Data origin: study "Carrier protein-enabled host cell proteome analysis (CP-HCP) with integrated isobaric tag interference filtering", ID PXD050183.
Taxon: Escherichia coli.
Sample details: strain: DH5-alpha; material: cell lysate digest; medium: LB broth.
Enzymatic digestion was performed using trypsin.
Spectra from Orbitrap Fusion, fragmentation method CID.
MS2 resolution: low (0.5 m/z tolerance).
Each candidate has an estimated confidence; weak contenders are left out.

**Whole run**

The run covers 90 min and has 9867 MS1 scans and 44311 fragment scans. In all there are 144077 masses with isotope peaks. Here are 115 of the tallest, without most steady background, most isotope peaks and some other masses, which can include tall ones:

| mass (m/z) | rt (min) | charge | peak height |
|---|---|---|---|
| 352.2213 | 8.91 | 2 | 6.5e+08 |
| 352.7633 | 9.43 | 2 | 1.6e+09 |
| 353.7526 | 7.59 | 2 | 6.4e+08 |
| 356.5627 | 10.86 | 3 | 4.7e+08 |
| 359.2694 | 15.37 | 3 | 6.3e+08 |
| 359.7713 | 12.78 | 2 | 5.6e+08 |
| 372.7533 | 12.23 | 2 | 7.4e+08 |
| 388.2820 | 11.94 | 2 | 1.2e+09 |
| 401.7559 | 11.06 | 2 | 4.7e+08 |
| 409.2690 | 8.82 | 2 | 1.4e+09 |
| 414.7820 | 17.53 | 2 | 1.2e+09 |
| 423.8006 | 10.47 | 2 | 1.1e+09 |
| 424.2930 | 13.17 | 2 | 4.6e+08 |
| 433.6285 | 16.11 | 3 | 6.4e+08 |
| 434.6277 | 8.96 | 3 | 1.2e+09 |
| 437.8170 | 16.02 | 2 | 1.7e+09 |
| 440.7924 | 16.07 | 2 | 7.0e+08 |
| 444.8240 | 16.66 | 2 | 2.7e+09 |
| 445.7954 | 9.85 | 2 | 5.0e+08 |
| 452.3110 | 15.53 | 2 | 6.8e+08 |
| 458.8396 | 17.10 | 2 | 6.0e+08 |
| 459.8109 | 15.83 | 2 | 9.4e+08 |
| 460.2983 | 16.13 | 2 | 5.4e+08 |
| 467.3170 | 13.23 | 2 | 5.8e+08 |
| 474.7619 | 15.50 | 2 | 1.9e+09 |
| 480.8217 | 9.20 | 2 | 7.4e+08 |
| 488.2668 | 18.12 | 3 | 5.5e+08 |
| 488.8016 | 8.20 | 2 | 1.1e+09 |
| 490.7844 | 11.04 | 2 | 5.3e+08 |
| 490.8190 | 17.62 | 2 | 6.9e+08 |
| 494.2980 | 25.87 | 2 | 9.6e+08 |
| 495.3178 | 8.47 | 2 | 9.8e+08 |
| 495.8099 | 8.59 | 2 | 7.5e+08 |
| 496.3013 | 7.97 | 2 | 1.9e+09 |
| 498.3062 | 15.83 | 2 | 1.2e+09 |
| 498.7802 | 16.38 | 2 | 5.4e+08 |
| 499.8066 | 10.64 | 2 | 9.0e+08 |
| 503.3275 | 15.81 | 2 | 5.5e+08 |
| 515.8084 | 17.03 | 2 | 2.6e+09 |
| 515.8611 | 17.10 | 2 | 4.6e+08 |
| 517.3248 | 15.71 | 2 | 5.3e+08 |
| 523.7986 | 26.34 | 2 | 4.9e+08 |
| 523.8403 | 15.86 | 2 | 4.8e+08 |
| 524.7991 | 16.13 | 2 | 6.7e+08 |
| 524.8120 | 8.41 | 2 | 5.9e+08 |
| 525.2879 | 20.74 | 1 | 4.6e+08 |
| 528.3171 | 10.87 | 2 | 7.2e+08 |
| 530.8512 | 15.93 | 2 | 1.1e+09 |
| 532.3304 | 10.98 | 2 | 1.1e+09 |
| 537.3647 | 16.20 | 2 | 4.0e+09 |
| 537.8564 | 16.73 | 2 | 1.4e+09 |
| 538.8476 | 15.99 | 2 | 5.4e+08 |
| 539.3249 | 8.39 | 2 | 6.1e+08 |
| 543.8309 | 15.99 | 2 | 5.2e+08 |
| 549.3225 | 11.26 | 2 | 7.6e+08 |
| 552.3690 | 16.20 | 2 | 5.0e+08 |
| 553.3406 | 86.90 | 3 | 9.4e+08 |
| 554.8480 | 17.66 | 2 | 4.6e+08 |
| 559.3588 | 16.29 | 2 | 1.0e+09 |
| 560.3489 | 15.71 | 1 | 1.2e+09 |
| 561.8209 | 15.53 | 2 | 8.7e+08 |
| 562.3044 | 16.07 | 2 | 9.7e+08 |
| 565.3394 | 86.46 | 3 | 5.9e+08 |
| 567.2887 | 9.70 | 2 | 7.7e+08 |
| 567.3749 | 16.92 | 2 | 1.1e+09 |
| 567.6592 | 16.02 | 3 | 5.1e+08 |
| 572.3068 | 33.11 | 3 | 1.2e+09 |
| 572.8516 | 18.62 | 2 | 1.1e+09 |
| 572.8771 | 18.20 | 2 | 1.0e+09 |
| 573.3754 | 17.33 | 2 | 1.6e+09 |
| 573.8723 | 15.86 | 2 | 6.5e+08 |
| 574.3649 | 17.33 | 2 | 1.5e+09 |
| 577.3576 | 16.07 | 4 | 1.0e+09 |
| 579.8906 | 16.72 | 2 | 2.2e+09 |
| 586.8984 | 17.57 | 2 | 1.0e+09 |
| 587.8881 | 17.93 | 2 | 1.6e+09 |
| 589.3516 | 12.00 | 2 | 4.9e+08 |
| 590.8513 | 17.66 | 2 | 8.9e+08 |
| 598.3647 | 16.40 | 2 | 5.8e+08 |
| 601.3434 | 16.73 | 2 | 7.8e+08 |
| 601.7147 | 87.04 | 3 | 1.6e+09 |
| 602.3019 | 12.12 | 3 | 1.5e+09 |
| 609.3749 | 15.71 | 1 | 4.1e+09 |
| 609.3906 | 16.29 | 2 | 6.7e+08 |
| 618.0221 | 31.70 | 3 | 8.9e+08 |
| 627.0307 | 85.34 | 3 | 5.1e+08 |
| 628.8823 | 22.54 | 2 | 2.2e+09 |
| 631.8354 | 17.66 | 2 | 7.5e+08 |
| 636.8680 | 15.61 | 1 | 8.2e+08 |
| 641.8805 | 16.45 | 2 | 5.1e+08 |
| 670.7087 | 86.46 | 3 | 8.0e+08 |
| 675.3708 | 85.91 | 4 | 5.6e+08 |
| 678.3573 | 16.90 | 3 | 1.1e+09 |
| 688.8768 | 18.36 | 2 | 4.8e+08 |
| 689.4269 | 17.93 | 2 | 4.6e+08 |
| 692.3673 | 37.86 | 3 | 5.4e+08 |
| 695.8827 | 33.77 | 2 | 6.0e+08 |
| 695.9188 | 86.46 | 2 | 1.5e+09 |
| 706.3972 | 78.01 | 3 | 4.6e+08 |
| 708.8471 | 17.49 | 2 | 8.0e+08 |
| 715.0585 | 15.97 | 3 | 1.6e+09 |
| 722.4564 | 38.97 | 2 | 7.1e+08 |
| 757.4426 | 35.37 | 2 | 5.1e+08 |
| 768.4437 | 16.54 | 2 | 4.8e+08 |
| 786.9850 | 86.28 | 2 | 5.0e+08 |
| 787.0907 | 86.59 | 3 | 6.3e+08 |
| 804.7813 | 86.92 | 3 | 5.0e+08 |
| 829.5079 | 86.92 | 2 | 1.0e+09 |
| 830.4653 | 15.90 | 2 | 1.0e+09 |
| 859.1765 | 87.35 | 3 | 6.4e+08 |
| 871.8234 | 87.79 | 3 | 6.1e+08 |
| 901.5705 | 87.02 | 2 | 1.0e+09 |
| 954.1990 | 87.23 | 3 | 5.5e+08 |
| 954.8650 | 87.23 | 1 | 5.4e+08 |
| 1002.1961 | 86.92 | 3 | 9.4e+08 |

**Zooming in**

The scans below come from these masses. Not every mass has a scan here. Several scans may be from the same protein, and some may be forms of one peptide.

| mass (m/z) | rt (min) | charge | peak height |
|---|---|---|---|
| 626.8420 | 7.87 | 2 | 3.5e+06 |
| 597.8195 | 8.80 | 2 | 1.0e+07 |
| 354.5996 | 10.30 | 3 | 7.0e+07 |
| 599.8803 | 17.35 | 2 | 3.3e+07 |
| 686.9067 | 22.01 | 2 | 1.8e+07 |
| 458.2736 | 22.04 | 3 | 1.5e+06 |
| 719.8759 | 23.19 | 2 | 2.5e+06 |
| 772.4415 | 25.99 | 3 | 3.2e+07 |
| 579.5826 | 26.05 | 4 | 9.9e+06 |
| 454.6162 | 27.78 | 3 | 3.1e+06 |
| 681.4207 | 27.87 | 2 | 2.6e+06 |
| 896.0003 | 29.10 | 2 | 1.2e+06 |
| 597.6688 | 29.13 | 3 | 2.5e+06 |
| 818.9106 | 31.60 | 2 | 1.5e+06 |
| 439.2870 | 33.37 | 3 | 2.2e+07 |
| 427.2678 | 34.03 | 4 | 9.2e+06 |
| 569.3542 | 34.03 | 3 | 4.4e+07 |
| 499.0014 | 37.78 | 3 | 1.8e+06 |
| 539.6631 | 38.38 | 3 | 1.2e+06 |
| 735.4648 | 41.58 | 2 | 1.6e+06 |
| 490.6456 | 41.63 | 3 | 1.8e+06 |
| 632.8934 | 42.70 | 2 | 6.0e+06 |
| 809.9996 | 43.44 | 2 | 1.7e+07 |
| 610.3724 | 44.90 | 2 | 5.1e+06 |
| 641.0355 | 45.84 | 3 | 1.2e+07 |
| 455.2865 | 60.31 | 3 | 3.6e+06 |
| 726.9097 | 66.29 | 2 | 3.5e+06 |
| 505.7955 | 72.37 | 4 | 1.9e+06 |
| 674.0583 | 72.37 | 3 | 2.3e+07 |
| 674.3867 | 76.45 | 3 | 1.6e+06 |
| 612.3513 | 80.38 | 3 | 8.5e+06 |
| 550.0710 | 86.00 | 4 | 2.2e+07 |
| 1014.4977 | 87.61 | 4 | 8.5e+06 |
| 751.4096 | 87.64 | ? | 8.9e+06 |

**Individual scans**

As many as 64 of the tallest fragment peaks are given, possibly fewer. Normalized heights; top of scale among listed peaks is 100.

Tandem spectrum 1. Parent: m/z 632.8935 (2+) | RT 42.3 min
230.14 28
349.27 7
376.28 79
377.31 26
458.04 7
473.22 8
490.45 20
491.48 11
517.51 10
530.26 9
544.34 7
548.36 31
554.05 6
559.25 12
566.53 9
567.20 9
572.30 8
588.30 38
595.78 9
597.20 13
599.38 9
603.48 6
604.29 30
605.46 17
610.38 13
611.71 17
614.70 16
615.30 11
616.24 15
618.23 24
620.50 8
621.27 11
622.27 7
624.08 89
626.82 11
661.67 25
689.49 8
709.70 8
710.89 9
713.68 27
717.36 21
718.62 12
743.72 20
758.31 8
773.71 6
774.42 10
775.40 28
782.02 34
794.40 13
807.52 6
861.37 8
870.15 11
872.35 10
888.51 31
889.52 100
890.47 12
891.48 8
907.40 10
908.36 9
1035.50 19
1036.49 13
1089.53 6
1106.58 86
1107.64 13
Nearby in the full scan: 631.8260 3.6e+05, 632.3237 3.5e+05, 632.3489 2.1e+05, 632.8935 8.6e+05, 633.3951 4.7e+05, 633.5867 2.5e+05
Plausible peptides: {"[TMT6plex]-FLNIGDK[TMT6plex]": "almost certain, 99%"}
Source protein: Pyruvate kinase II (pykA, P21599)
What each peak is:
349.27 → a1
376.28 → y1
473.22 → y2-18 or b2-17
490.45 → b2
530.26 → y3-18
548.36 → y3
604.29 → b3
624.08 → parent-18^2
689.49 → a4
717.36 → b4
758.31 → y5-17
774.42 → b5
775.40 → y5
861.37 → a6
888.51 → y6
889.52 → b6
890.47 → b6+i

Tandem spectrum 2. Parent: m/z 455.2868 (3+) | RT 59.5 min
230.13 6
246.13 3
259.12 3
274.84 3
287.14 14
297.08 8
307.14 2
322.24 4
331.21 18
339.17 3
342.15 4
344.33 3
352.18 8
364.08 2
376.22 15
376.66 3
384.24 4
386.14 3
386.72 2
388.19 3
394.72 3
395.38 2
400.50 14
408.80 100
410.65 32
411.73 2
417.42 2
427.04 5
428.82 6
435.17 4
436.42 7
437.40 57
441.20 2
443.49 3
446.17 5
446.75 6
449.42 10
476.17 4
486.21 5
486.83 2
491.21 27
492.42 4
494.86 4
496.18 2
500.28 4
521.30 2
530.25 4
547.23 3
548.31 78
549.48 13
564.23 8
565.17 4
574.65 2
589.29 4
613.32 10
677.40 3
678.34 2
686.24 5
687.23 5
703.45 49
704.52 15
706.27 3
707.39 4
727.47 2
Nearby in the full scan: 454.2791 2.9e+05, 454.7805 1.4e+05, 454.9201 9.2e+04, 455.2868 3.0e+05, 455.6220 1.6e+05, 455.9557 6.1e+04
Against scan 1, this peptide measures about 99.07 Da heavier. Recurring here: scan 1's y1 and y3. Shifted by that mass: scan 1's b2 to 589.29 (b3 here), b3 to 703.45 (b4 here).
Plausible peptides: {"[TMT6plex]-VFLNIGDK[TMT6plex]": "almost certain, 99%"}
Source protein: Pyruvate kinase II (pykA, P21599)
What each peak is:
331.21 → y4^2
376.22 → y1
408.80 → b5^2
437.40 → b6^2
449.42 → parent-18^3
491.21 → y2
548.31 → y3
549.48 → y3+i
589.29 → b3
703.45 → b4
704.52 → b4+i

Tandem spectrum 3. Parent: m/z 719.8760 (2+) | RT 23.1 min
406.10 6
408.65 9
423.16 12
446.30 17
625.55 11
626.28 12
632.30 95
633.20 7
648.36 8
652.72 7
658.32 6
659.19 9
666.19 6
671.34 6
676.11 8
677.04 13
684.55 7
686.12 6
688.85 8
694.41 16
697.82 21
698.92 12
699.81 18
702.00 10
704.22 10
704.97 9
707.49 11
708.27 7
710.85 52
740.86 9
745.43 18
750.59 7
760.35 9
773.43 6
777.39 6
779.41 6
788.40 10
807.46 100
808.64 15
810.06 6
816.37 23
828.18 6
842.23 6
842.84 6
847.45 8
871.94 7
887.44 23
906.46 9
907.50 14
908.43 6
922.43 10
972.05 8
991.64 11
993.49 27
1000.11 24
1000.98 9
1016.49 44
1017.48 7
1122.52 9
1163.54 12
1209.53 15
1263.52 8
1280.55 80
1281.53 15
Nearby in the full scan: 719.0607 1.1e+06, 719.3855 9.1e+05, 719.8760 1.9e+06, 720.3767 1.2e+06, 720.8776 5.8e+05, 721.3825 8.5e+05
Plausible peptides: {"[TMT6plex]-SEADIAAEFTR": "almost certain, 99%"}
Source protein: Hexitol phosphatase A (hxpA, P77625)
What each peak is:
406.10 → y3-17
423.16 → y3
446.30 → b2
632.30 → b4
633.20 → b4+i
694.41 → y6
710.85 → parent-18^2
745.43 → b5
788.40 → a6
807.46 → y7
808.64 → y7+i
816.37 → b6
887.44 → b7
922.43 → y8
993.49 → y9
1016.49 → b8
1017.48 → b8+i
1122.52 → y10
1163.54 → b9

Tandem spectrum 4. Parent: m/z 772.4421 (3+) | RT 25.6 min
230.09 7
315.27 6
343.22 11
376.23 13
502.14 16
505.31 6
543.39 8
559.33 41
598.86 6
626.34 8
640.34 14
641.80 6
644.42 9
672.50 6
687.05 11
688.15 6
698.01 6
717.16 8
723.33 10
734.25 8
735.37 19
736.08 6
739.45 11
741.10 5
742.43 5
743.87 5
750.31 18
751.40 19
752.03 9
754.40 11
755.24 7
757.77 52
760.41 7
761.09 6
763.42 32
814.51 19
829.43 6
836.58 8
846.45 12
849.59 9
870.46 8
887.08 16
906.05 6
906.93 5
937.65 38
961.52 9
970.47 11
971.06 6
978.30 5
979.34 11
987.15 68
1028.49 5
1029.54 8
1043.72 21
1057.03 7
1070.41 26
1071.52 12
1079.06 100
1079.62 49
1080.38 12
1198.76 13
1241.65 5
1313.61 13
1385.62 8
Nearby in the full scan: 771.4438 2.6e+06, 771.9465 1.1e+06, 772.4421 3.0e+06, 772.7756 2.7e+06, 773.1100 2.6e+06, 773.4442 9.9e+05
Plausible peptides: {"[TMT6plex]-IVTTLGPATDRDNNLEK[TMT6plex]": "almost certain, 99%"}
Source protein: Pyruvate kinase II (pykA, P21599)
What each peak is:
315.27 → a1
343.22 → b1
376.23 → y1
505.31 → y2
543.39 → b3
559.33 → y7^2
626.34 → b4-18
644.42 → b4
735.37 → b12^2
739.45 → b5-18
742.43 → y11-18^2
751.40 → y11^2
814.51 → b6
829.43 → y5-17
836.58 → y13^2
846.45 → y5
849.59 → b14^2
887.08 → y14^2
906.05 → b15^2
937.65 → y15^2
961.52 → y6
970.47 → b16^2
987.15 → y16^2
1198.76 → b10

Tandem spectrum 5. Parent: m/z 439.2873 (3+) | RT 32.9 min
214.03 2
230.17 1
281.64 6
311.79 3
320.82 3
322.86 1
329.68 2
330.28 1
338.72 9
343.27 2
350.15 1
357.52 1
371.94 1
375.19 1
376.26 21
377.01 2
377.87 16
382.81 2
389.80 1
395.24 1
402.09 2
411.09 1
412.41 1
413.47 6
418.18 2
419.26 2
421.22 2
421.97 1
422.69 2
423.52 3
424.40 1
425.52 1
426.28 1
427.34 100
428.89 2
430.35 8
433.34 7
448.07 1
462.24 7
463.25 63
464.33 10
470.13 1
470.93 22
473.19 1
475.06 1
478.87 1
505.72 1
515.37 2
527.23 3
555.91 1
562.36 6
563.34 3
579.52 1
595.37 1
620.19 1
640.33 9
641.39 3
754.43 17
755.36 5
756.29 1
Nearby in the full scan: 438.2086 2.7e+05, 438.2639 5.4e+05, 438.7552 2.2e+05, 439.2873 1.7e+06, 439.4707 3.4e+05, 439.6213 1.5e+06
Plausible peptides: {"[TMT6plex]-IPSINVSK[TMT6plex]": "almost certain, 99%"}
Source protein: Pyruvate kinase II (pykA, P21599)
What each peak is:
281.64 → y3^2
311.79 → b4-18^2
320.82 → b4^2
329.68 → y4-18^2
338.72 → y4^2
376.26 → y1
377.87 → b5^2
427.34 → b6^2
463.25 → y2
464.33 → y2+i
470.93 → b7^2
527.23 → b3
562.36 → y3
640.33 → b4
641.39 → b4+i
754.43 → b5
755.36 → b5+i

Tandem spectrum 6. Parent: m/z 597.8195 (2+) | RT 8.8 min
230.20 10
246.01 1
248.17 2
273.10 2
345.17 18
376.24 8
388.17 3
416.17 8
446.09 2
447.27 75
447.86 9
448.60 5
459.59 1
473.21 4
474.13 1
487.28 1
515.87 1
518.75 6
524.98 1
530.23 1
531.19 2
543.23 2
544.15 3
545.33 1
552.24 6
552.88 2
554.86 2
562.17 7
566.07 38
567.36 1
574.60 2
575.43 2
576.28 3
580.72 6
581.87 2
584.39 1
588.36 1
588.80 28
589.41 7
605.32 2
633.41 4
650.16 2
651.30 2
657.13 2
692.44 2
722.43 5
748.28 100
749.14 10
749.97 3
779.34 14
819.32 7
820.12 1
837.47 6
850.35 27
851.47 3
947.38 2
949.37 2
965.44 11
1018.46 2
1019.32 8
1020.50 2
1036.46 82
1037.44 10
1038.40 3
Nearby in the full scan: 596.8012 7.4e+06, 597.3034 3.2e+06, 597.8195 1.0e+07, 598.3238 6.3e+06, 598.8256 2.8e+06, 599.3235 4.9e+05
Plausible peptides: {"[TMT6plex]-DAGC[Carbamidomethyl]DAK[TMT6plex]": "almost certain, 99%"}
Source protein: Pyruvate kinase II (pykA, P21599)
What each peak is:
345.17 → b1
376.24 → y1
388.17 → a2
416.17 → b2
447.27 → y2
473.21 → b3
474.13 → b3+i
562.17 → y3
588.80 → parent-18^2
722.43 → y4
748.28 → b5
749.14 → b5+i
779.34 → y5
819.32 → b6
820.12 → b6+i
850.35 → y6
851.47 → y6+i

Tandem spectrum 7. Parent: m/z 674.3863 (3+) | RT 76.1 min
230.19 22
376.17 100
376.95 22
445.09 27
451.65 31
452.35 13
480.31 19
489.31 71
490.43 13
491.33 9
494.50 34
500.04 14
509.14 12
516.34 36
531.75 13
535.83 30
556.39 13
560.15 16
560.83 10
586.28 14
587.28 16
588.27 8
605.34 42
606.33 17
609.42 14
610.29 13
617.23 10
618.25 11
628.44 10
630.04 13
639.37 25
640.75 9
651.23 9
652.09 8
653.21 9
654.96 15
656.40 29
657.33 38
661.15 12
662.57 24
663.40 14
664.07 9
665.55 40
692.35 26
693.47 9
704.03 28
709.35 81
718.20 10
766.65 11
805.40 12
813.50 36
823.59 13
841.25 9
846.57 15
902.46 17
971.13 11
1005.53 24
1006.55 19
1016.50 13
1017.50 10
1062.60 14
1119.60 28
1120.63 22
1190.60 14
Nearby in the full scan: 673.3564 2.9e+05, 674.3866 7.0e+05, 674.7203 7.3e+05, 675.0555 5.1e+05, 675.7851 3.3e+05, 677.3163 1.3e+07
Plausible peptides: {"[TMT6plex]-VFTEVTVGGPLSNN[Deamidated]K[TMT6plex]": "about even, 55%", "[TMT6plex]-VFTEVTVGGPLSN[Deamidated]NK[TMT6plex]": "about even, 40%"}
Too few site-determining ions to place the modification firmly.
Source protein: Pyruvate kinase II (pykA, P21599)
What each peak is, assuming the first:
376.17 → y1
451.65 → y6^2
480.31 → y7^2
491.33 → y2
494.50 → b7-18^2
531.75 → b8^2
587.28 → y3-18
605.34 → y3
606.33 → y3+i
656.40 → b11-18^2
665.55 → b11^2
692.35 → y4
693.47 → y4+i
709.35 → b12^2
805.40 → y5 or b5
823.59 → b14^2
902.46 → y6
1005.53 → b7
1006.55 → b7+i
1016.50 → y8
1017.50 → y8+i
1062.60 → b8
1119.60 → b9
1120.63 → b9+i

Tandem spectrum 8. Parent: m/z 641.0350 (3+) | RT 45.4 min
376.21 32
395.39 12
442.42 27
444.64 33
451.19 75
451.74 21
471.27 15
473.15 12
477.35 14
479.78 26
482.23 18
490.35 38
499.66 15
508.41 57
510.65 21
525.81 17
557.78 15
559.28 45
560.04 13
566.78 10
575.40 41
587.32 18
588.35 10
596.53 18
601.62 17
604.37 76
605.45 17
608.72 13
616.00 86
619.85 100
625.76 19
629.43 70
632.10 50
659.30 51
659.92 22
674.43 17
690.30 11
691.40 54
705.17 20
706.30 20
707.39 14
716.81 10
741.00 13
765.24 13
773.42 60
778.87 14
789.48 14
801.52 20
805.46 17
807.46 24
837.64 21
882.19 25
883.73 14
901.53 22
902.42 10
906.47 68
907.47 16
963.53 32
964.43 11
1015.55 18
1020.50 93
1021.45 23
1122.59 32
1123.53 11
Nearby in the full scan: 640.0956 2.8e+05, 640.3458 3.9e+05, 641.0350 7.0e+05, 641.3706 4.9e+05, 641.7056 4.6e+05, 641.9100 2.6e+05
Plausible peptides: {"[TMT6plex]-FTEVTVGGPLSNNK[TMT6plex]": "almost certain, 99%"}
Source protein: Pyruvate kinase II (pykA, P21599)
What each peak is:
376.21 → y1
479.78 → y7^2
482.23 → b7^2
490.35 → y2
508.41 → y8^2
557.78 → y9^2
559.28 → b9^2
587.32 → y3-17
604.37 → y3
605.45 → y3+i
616.00 → b10^2
659.30 → b11^2
691.40 → y4
773.42 → b13^2 or y13^2
789.48 → b5-18
807.46 → b5
901.53 → y6
902.42 → y6+i
906.47 → b6
907.47 → b6+i
963.53 → b7
964.43 → b7+i
1015.55 → y8
1020.50 → b8
1021.45 → b8+i

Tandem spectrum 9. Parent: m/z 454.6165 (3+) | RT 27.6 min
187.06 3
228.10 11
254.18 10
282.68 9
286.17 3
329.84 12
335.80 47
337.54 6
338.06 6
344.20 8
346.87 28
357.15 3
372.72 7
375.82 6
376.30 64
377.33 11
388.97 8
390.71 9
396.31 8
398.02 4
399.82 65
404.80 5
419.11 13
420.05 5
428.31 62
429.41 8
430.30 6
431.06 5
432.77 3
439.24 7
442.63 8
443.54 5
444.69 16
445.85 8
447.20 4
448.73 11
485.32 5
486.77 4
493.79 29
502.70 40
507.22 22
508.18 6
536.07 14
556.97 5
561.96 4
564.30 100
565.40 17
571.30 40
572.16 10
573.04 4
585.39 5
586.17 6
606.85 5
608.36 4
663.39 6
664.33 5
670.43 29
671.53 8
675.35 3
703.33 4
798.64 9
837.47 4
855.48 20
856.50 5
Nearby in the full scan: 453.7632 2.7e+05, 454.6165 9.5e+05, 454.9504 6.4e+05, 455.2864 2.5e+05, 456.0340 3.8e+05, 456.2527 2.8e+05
Plausible peptides: {"[TMT6plex]-VLEVQGMK[TMT6plex]": "almost certain, 99%"}
Source protein: Pyruvate kinase II (pykA, P21599)
What each peak is:
254.18 → y2^2
282.68 → y3^2
335.80 → b4^2
346.87 → y4^2
376.30 → y1
377.33 → y1+i
390.71 → b5-18^2
396.31 → y5^2
399.82 → b5^2
428.31 → b6^2
448.73 → parent-18^3
493.79 → b7^2
507.22 → y2
508.18 → y2+i
564.30 → y3
565.40 → y3+i
571.30 → b3
572.16 → b3+i
670.43 → b4
671.53 → b4+i
675.35 → y4-17
837.47 → b6-18
855.48 → b6
856.50 → b6+i

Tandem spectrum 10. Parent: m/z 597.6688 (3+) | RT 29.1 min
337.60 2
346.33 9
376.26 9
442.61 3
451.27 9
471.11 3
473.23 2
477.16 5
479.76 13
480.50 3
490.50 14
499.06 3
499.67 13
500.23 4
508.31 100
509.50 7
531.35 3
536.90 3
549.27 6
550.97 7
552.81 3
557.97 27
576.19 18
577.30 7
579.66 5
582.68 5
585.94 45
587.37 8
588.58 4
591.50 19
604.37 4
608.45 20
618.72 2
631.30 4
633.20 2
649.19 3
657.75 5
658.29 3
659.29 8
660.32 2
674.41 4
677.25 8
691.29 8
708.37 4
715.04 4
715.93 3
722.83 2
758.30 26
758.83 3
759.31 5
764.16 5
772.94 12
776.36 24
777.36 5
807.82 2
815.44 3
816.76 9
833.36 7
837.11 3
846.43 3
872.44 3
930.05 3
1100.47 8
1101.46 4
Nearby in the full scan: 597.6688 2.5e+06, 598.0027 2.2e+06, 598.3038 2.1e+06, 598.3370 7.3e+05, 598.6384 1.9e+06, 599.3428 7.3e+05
Against scan 8, the neutral mass is about 130.10 Da lighter. Shared peaks include that scan's y1, y3, y4, y7^2, y8^2 and y9^2. Moved by the same mass: scan 8's b5 to 677.25 (b6 here), b6 to 776.36 (b7 here), b7 to 833.36 (b8 here).
Plausible peptides: {"VFTEVTVGGPLSNNK[TMT6plex]": "almost certain, 99%"}
Source protein: Pyruvate kinase II (pykA, P21599)
What each peak is:
346.33 → y4^2
376.26 → y1
451.27 → y6^2
473.23 → y2-17
477.16 → b4
479.76 → y7^2
499.67 → y8-17^2 or y8-18^2
508.31 → y8^2
557.97 → y9^2
576.19 → b5
577.30 → b5+i
591.50 → parent-18^3
604.37 → y3
608.45 → y10^2
657.75 → y11^2
659.29 → b6-18
660.32 → b6-18+i
677.25 → b6
691.29 → y4
708.37 → b14^2
758.30 → b7-18
772.94 → y13^2
776.36 → b7
777.36 → b7+i
833.36 → b8
846.43 → y14^2
1100.47 → b11
1101.46 → b11+i

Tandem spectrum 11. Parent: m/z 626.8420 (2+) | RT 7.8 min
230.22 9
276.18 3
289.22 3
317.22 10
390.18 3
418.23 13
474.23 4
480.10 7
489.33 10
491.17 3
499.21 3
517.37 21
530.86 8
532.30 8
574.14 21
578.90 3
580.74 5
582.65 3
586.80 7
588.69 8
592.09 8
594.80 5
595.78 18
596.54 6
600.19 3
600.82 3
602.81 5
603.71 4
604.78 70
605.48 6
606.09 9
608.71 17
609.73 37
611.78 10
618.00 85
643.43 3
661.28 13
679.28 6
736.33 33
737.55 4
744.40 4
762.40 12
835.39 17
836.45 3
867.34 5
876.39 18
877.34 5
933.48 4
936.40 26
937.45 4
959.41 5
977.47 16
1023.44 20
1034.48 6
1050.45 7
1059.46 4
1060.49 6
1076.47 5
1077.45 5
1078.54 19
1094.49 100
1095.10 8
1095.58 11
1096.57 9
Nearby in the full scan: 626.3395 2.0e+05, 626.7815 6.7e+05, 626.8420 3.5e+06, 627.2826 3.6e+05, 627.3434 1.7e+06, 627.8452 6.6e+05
Plausible peptides: {"[TMT6plex]-STVGSTNTTR": "almost certain, 99%"}
Source protein: Pyruvate kinase II (pykA, P21599)
What each peak is:
276.18 → y2
289.22 → a1
317.22 → b1
390.18 → a2
418.23 → b2
474.23 → y4-17
489.33 → a3
491.17 → y4
499.21 → b3-18
517.37 → b3
618.00 → parent-18^2
643.43 → b5-18
661.28 → b5 or y6-18
679.28 → y6
736.33 → y7
744.40 → b6-18
762.40 → b6
835.39 → y8
836.45 → y8+i
876.39 → b7
877.34 → b7+i
936.40 → y9
937.45 → y9+i
959.41 → b8-18
977.47 → b8
1060.49 → b9-18
1078.54 → b9

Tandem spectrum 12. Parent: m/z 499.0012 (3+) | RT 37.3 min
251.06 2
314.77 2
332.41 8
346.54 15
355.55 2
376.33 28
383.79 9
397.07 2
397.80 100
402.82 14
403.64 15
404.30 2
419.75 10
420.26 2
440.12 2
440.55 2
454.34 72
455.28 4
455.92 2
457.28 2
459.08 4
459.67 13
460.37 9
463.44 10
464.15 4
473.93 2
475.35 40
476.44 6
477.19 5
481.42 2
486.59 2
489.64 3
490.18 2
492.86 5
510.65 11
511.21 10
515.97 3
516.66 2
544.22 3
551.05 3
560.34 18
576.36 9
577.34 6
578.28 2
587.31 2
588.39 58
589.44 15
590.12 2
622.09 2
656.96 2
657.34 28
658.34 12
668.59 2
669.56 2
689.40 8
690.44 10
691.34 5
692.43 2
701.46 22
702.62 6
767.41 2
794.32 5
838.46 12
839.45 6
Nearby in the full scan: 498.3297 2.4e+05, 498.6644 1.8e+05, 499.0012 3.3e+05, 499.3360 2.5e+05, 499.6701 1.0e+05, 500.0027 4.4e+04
Plausible peptides: {"[TMT6plex]-TAAALHILVK[TMT6plex]": "almost certain, 99%"}
Source protein: Peptidyl-prolyl cis-trans isomerase C (ppiC, P0A9L7)
What each peak is:
376.33 → y1
397.80 → b6^2
419.75 → y5^2
454.34 → b7^2
457.28 → y2-18
475.35 → y2
510.65 → b8^2
544.22 → b4
560.34 → b9^2
588.39 → y3
589.44 → y3+i
657.34 → b5
658.34 → b5+i
701.46 → y4
702.62 → y4+i
838.46 → y5
839.45 → y5+i

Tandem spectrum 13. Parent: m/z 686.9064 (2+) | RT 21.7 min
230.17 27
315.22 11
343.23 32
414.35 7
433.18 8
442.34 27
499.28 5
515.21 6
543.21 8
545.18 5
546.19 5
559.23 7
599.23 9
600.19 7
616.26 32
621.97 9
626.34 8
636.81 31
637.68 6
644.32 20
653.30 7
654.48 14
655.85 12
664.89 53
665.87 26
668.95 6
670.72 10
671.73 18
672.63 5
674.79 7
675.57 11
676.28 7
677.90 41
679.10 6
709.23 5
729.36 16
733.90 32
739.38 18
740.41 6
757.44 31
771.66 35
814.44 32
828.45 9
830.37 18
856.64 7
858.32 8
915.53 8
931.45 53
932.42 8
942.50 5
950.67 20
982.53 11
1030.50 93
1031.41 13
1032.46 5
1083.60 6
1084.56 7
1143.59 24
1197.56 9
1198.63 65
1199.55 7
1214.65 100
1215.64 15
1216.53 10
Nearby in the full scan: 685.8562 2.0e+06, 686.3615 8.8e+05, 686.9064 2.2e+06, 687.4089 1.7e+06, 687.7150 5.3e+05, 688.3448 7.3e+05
Compared with scan 4, the neutral mass is about 942.51 Da lighter. Shared peaks include scan 4's b1, b3, b4, b6 and b10.
Plausible peptides: {"[TMT6plex]-IVTTLGPATDR": "almost certain, 99%"}
Source protein: Pyruvate kinase II (pykA, P21599)
What each peak is:
315.22 → a1
343.23 → b1
414.35 → a2
442.34 → b2
543.21 → b3
559.23 → y5
599.23 → y6-17
616.26 → y6
626.34 → b4-18
644.32 → b4
677.90 → parent-18^2
729.36 → y7
739.38 → b5-18
740.41 → b5-18+i
757.44 → b5
814.44 → b6
830.37 → y8
931.45 → y9
932.42 → y9+i
982.53 → b8
1030.50 → y10
1031.41 → y10+i
1083.60 → b9
1198.63 → b10
1199.55 → b10+i

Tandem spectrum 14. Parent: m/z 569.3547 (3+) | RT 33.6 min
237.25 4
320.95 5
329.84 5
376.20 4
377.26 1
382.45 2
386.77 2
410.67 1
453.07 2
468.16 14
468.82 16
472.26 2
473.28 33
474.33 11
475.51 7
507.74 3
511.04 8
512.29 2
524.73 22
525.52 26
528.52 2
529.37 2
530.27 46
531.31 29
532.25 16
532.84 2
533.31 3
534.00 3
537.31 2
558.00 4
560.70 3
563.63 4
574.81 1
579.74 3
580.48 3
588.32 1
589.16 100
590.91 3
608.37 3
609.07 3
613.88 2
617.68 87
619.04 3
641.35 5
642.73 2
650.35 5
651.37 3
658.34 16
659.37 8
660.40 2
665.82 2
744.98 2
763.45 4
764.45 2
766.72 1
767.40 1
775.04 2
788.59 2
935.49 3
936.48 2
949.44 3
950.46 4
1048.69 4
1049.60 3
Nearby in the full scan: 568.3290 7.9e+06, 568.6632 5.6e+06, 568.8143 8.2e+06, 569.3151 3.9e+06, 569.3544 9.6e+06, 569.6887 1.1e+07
Plausible peptides: {"[TMT6plex]-HVAILGDLQGPK[TMT6plex]": "almost certain, 99%"}
Source protein: Pyruvate kinase II (pykA, P21599)
What each peak is:
237.25 → y2^2
376.20 → y1
377.26 → y1+i
468.16 → b7^2
473.28 → y2
474.33 → y2+i
524.73 → b8^2
530.27 → y3
537.31 → b3
589.16 → b9^2
617.68 → b10^2
641.35 → y4-17
650.35 → b4
658.34 → y4
659.37 → y4+i
763.45 → b5
764.45 → b5+i
935.49 → b7
1048.69 → b8

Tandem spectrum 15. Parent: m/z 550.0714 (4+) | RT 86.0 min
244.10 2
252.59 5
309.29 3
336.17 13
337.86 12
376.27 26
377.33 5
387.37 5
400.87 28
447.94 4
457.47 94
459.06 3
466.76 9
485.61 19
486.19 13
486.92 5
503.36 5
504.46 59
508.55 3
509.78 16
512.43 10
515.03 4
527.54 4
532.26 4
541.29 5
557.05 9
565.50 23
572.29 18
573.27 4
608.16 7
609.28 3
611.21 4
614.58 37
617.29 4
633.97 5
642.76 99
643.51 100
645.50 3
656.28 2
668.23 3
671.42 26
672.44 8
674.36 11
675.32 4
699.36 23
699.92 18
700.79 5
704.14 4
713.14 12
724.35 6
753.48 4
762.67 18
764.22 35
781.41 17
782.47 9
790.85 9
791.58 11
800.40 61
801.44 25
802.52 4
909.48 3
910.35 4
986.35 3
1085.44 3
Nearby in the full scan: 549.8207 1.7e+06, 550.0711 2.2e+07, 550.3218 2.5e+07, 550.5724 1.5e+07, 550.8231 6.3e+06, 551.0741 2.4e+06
Plausible peptides: {"[TMT6plex]-GDLGVEIGDPELVGIQK[TMT6plex]": "almost certain, 99%"}
Source protein: Pyruvate kinase II (pykA, P21599)
What each peak is:
309.29 → y3^2
336.17 → b5^2
337.86 → y4^2
376.27 → y1
377.33 → y1+i
387.37 → y5^2
400.87 → b6^2
457.47 → b7^2
485.61 → b8^2
504.46 → y2
557.05 → y8^2
572.29 → b4
573.27 → b4+i
614.58 → y9^2
617.29 → y3
642.76 → y10^2
671.42 → b5
672.44 → b5+i
674.36 → y4
675.32 → y4+i
699.36 → y11^2
713.14 → b12^2
753.48 → b13-18^2
762.67 → b13^2
764.22 → y12^2
790.85 → b14^2
800.40 → b6
801.44 → b6+i
1085.44 → b9

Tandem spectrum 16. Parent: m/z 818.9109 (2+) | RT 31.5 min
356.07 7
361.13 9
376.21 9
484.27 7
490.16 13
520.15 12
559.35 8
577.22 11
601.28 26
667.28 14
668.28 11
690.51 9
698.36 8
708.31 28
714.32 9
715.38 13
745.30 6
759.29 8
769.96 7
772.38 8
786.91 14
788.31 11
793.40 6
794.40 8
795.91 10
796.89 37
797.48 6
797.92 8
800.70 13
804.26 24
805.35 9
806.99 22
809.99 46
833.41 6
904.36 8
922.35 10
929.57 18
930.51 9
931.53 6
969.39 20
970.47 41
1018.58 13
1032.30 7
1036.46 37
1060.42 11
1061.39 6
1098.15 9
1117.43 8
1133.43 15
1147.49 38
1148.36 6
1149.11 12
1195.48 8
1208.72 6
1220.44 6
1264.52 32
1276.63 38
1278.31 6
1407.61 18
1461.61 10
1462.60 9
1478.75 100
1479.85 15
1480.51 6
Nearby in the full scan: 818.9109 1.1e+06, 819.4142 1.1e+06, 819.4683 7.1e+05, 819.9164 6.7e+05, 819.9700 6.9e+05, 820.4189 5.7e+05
Plausible peptides: {"[TMT6plex]-MESMITNPMPTR": "almost certain, 99%"}
Source protein: Pyruvate kinase II (pykA, P21599)
What each peak is:
356.07 → y3-17
361.13 → b1
490.16 → b2
559.35 → b3-18
577.22 → b3
601.28 → y5
698.36 → y6-17
708.31 → b4
715.38 → y6
793.40 → a5
809.99 → parent-18^2
904.36 → b6-18
922.35 → b6
929.57 → y8
930.51 → y8+i
1036.46 → b7
1060.42 → y9
1061.39 → y9+i
1133.43 → b8
1147.49 → y10
1148.36 → y10+i
1264.52 → b9
1276.63 → y11

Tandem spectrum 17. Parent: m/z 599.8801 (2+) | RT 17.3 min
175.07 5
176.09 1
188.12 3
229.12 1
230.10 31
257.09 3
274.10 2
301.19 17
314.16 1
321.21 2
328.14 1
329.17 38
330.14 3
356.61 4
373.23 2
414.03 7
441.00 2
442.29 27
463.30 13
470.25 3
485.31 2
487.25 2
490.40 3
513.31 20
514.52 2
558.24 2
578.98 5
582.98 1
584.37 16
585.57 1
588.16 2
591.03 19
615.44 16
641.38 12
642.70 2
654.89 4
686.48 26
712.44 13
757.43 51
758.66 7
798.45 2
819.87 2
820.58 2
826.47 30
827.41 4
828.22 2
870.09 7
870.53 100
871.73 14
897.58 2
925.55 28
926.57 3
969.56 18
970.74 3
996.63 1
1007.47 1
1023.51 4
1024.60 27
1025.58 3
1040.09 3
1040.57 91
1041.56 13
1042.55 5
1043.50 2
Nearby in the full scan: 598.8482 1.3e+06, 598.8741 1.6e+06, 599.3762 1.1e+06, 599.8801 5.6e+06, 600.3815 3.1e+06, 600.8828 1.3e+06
Plausible peptides: {"[TMT6plex]-VIAAGANVVR": "almost certain, 99%"}
Source protein: Pyruvate kinase II (pykA, P21599)
What each peak is:
175.07 → y1
257.09 → y2-17
301.19 → a1
329.17 → b1
373.23 → y3
442.29 → b2
470.25 → y4-17
487.25 → y4
513.31 → b3
558.24 → y5
584.37 → b4
585.57 → b4+i
591.03 → parent-18^2
615.44 → y6
641.38 → b5
686.48 → y7
712.44 → b6
757.43 → y8
826.47 → b7
827.41 → b7+i
870.53 → y9
871.73 → y9+i
925.55 → b8
926.57 → b8+i
1024.60 → b9
1025.58 → b9+i

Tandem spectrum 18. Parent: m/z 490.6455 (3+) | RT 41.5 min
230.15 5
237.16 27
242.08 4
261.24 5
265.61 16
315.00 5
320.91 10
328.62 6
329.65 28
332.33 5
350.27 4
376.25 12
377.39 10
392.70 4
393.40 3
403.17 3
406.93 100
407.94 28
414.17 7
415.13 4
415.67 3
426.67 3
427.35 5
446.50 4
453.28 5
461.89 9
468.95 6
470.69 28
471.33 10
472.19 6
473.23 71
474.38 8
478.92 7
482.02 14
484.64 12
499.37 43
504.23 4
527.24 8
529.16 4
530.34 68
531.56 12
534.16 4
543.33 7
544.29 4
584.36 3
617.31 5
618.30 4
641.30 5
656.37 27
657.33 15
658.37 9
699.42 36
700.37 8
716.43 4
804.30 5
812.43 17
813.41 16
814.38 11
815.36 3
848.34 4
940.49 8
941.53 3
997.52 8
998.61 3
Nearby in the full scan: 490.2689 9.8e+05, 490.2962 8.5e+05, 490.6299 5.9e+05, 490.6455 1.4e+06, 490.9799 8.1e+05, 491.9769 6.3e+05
Relative to scan 14, the neutral mass is about 236.13 Da lighter. Shared peaks include scan 14's y1, y2, y2^2, y3 and y4. Shifted by that mass, divided by the ion's charge: scan 14's b4 to 414.17 (b2 here), b5 to 527.24 (b3 here), b7 to 699.42 (b5 here), b7^2 to 350.27 (b5^2 here), b8 to 812.43 (b6 here).
Plausible peptides: {"[TMT6plex]-AILGDLQGPK[TMT6plex]": "almost certain, 99%"}
Source protein: Pyruvate kinase II (pykA, P21599)
What each peak is:
237.16 → y2^2
265.61 → y3^2
329.65 → y4^2
350.27 → b5^2
376.25 → y1
406.93 → b6^2
414.17 → b2
461.89 → b7-18^2
470.69 → b7^2
473.23 → y2
474.38 → y2+i
484.64 → parent-18^3
499.37 → a3 or b8^2
527.24 → b3
530.34 → y3
584.36 → b4
658.37 → y4
699.42 → b5
700.37 → b5+i
812.43 → b6
940.49 → b7
941.53 → b7+i
997.52 → b8
998.61 → b8+i

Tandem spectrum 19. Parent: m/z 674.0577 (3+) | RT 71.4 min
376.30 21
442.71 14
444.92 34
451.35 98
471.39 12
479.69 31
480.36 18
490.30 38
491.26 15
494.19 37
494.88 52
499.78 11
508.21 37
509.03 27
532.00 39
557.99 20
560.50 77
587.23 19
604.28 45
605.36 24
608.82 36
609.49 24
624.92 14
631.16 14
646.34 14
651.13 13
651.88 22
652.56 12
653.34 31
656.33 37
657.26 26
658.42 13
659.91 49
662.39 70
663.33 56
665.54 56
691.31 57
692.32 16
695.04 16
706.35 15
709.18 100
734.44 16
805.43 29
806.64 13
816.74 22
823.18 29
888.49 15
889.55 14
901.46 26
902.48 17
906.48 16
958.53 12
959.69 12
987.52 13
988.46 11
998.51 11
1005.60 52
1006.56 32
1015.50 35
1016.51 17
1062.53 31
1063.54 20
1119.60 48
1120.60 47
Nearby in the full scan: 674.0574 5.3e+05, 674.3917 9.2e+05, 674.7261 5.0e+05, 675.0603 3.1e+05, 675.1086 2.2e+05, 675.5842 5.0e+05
Compared with scan 10, the neutral mass is about 229.17 Da heavier. The peaks in common include scan 10's y1, y3, y4, y6^2, y7^2, y8^2 and y9^2. Shifted by that mass: scan 10's b4 to 706.35, b5 to 805.43, b6 to 906.48, b7 to 1005.60, b8 to 1062.53.
Plausible peptides: {"[TMT6plex]-VFTEVTVGGPLSNNK[TMT6plex]": "almost certain, 99%"}
Source protein: Pyruvate kinase II (pykA, P21599)
What each peak is:
376.30 → y1
451.35 → y6^2
479.69 → y7^2
490.30 → y2
491.26 → y2+i
494.19 → b7-18^2
508.21 → y8^2
532.00 → b8^2
557.99 → y9^2
560.50 → b9^2
587.23 → y3-17
604.28 → y3
608.82 → b10^2 or y10^2
656.33 → b11-18^2
665.54 → b11^2
691.31 → y4
692.32 → y4+i
706.35 → b4
709.18 → b12^2
805.43 → b5
823.18 → b14^2
888.49 → b6-18
901.46 → y6
902.48 → y6+i
906.48 → b6
958.53 → y7
987.52 → b7-18
998.51 → y8-17
1005.60 → b7
1006.56 → b7+i
1015.50 → y8
1016.51 → y8+i
1062.53 → b8
1063.54 → b8+i
1119.60 → b9

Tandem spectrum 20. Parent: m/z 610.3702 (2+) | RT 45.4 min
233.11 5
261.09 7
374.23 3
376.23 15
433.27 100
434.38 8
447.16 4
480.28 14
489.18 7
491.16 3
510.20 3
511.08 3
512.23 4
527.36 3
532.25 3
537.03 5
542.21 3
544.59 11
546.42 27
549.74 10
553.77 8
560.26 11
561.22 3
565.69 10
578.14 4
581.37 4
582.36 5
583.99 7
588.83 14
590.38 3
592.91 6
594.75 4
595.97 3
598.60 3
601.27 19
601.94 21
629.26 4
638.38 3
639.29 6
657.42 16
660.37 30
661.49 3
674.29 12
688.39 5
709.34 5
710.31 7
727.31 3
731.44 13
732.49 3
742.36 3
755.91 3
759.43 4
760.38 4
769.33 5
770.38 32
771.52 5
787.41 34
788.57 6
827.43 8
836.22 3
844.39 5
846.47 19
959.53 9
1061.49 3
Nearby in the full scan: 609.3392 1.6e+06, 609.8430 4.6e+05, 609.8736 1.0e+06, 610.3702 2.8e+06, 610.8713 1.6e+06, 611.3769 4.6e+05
Plausible peptides: {"FLLDANLGK[TMT6plex]": "almost certain, 99%"}
Source protein: Pyruvate kinase II (pykA, P21599)
What each peak is:
233.11 → a2
261.09 → b2
374.23 → b3
376.23 → y1
433.27 → y2
434.38 → y2+i
480.28 → y7^2
489.18 → b4
532.25 → a5
542.21 → b5-18
546.42 → y3
560.26 → b5
561.22 → b5+i
601.27 → parent-18^2
660.37 → y4
661.49 → y4+i
674.29 → b6
731.44 → y5
732.49 → y5+i
759.43 → a7
769.33 → b7-18
770.38 → b7-17
771.52 → b7-17+i
787.41 → b7
788.57 → b7+i
827.43 → b8-17
844.39 → b8
846.47 → y6
959.53 → y7

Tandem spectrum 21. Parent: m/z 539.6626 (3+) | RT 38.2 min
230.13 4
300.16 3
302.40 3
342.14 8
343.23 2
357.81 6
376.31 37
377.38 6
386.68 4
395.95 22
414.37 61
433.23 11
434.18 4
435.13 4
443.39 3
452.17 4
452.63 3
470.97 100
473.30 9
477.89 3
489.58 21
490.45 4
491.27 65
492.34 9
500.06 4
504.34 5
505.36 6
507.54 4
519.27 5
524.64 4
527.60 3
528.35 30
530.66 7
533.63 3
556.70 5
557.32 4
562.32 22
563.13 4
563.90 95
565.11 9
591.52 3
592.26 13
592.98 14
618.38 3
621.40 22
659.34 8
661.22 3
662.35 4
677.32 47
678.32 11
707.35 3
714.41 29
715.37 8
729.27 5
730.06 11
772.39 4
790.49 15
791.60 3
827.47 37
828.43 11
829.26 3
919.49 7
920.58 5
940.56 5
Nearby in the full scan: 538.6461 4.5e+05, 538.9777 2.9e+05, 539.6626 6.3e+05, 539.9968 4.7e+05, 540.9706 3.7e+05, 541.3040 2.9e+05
Plausible peptides: {"[TMT6plex]-SLRQLVEADK[TMT6plex]": "more likely than not, 65%", "something unlisted": "less likely, 35%"}
What each peak is:
376.31 → y1
377.38 → y1+i
395.95 → y5^2
414.37 → b5^2
473.30 → y2-18
491.27 → y2
492.34 → y2+i
528.35 → b7^2
562.32 → y3
563.13 → y3+i
563.90 → b8^2
621.40 → b9^2
714.41 → b4
715.37 → b4+i
772.39 → y5-18
790.49 → y5
791.60 → y5+i
827.47 → b5
828.43 → b5+i

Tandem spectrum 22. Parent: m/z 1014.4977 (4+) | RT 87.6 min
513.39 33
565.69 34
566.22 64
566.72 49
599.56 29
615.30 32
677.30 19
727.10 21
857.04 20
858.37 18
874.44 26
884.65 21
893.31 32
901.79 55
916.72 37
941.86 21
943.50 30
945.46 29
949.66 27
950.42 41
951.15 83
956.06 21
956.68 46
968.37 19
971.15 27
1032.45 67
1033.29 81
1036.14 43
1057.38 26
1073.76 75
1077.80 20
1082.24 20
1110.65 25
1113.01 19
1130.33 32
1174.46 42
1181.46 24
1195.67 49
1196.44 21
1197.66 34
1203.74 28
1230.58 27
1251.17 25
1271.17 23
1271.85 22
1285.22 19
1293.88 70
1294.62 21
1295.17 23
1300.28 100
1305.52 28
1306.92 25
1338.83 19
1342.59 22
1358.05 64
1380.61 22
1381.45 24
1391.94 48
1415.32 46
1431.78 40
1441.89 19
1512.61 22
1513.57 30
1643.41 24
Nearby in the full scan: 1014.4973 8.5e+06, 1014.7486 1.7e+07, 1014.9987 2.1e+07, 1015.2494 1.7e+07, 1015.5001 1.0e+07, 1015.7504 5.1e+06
Plausible peptides: {"[TMT6plex]-AEVMDVANAVLDGTDAVMLSAETAAGQYPSETVAAMAR": "highly likely, 90%"}
Source protein: Pyruvate kinase II (pykA, P21599)
What each peak is:
874.44 → b6
945.46 → b7
956.06 → y19^2
1032.45 → y10
1077.80 → y21^2
1130.33 → b9
1195.67 → y11
1271.17 → y25^2
1293.88 → b24-18^2
1305.52 → y12-18
1342.59 → b11
1380.61 → y13
1512.61 → b28^2

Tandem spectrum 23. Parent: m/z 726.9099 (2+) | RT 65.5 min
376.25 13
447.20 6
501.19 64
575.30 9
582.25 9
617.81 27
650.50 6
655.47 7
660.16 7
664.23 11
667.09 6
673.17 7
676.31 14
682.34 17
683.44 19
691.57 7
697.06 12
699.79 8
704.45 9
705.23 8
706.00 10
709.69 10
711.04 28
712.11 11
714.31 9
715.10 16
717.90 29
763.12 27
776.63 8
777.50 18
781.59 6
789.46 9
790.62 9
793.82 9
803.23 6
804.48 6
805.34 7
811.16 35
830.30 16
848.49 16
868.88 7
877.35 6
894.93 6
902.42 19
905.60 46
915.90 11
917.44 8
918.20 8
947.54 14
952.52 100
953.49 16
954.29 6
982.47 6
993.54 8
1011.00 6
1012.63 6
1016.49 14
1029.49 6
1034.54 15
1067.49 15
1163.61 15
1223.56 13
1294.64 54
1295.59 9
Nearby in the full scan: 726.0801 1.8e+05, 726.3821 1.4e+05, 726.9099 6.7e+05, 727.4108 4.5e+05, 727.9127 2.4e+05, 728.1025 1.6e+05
Plausible peptides: {"[TMT6plex]-GVDYLAVSFPR": "almost certain, 99%"}
Source protein: Pyruvate kinase II (pykA, P21599)
What each peak is:
501.19 → b3
664.23 → b4
676.31 → y6
717.90 → parent-18^2
777.50 → b5
789.46 → y7
848.49 → b6
947.54 → b7
952.52 → y8
953.49 → y8+i
1016.49 → b8-18
1034.54 → b8
1067.49 → y9
1163.61 → b9-18

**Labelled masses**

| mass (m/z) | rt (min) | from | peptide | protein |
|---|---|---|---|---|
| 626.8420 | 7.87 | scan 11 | [TMT6plex]-STVGSTNTTR | pykA |
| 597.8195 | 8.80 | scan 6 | [TMT6plex]-DAGC[Carbamidomethyl]DAK[TMT6plex] | pykA |
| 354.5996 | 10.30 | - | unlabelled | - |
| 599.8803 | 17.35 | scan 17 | [TMT6plex]-VIAAGANVVR | pykA |
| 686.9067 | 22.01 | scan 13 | [TMT6plex]-IVTTLGPATDR | pykA |
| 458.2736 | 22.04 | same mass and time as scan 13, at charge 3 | [TMT6plex]-IVTTLGPATDR | pykA |
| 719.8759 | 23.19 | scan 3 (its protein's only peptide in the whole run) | [TMT6plex]-SEADIAAEFTR | hxpA (rests on one peptide) |
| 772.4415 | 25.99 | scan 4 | [TMT6plex]-IVTTLGPATDRDNNLEK[TMT6plex] | pykA |
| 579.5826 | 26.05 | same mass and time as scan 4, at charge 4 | [TMT6plex]-IVTTLGPATDRDNNLEK[TMT6plex] | pykA |
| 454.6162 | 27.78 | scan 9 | [TMT6plex]-VLEVQGMK[TMT6plex] | pykA |
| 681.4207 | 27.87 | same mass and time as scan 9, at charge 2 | [TMT6plex]-VLEVQGMK[TMT6plex] | pykA |
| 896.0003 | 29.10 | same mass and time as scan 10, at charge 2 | VFTEVTVGGPLSNNK[TMT6plex] | pykA |
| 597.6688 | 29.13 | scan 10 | VFTEVTVGGPLSNNK[TMT6plex] | pykA |
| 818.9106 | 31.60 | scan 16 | [TMT6plex]-MESMITNPMPTR | pykA |
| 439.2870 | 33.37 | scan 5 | [TMT6plex]-IPSINVSK[TMT6plex] | pykA |
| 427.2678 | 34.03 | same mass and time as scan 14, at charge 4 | [TMT6plex]-HVAILGDLQGPK[TMT6plex] | pykA |
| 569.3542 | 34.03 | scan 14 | [TMT6plex]-HVAILGDLQGPK[TMT6plex] | pykA |
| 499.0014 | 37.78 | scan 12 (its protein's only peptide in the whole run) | [TMT6plex]-TAAALHILVK[TMT6plex] | ppiC (rests on one peptide) |
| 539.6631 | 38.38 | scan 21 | [TMT6plex]-SLRQLVEADK[TMT6plex] (uncertain) | - |
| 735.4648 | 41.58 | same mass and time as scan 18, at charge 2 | [TMT6plex]-AILGDLQGPK[TMT6plex] | pykA |
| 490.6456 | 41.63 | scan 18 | [TMT6plex]-AILGDLQGPK[TMT6plex] | pykA |
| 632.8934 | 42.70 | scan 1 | [TMT6plex]-FLNIGDK[TMT6plex] | pykA |
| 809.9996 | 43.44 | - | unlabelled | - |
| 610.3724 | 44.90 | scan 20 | FLLDANLGK[TMT6plex] | pykA |
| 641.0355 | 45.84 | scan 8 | [TMT6plex]-FTEVTVGGPLSNNK[TMT6plex] | pykA |
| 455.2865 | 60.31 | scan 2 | [TMT6plex]-VFLNIGDK[TMT6plex] | pykA |
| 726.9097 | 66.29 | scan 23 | [TMT6plex]-GVDYLAVSFPR | pykA |
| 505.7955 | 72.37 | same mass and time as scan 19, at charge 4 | [TMT6plex]-VFTEVTVGGPLSNNK[TMT6plex] | pykA |
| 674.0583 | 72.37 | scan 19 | [TMT6plex]-VFTEVTVGGPLSNNK[TMT6plex] | pykA |
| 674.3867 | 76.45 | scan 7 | [TMT6plex]-VFTEVTVGGPLSNN[Deamidated]K[TMT6plex] (site uncertain) | pykA |
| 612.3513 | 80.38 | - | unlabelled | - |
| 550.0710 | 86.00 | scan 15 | [TMT6plex]-GDLGVEIGDPELVGIQK[TMT6plex] | pykA |
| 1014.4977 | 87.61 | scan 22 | [TMT6plex]-AEVMDVANAVLDGTDAVMLSAETAAGQYPSETVAAMAR | pykA |
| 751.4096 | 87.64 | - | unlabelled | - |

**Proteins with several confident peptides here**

- Scans 1, 2, 4, 5, 6, 7, 8, 9, 10, 11, 13, 14, 15, 16, 17, 18, 19, 20, 22 and 23: 18 peptides of Pyruvate kinase II (pykA, P21599). These scans cover residues 10-36, 64-75, 86-102, 138-160, 189-199, 213-219, 251-267, 287-336, 344-351 and 466-475 of its 480 residues.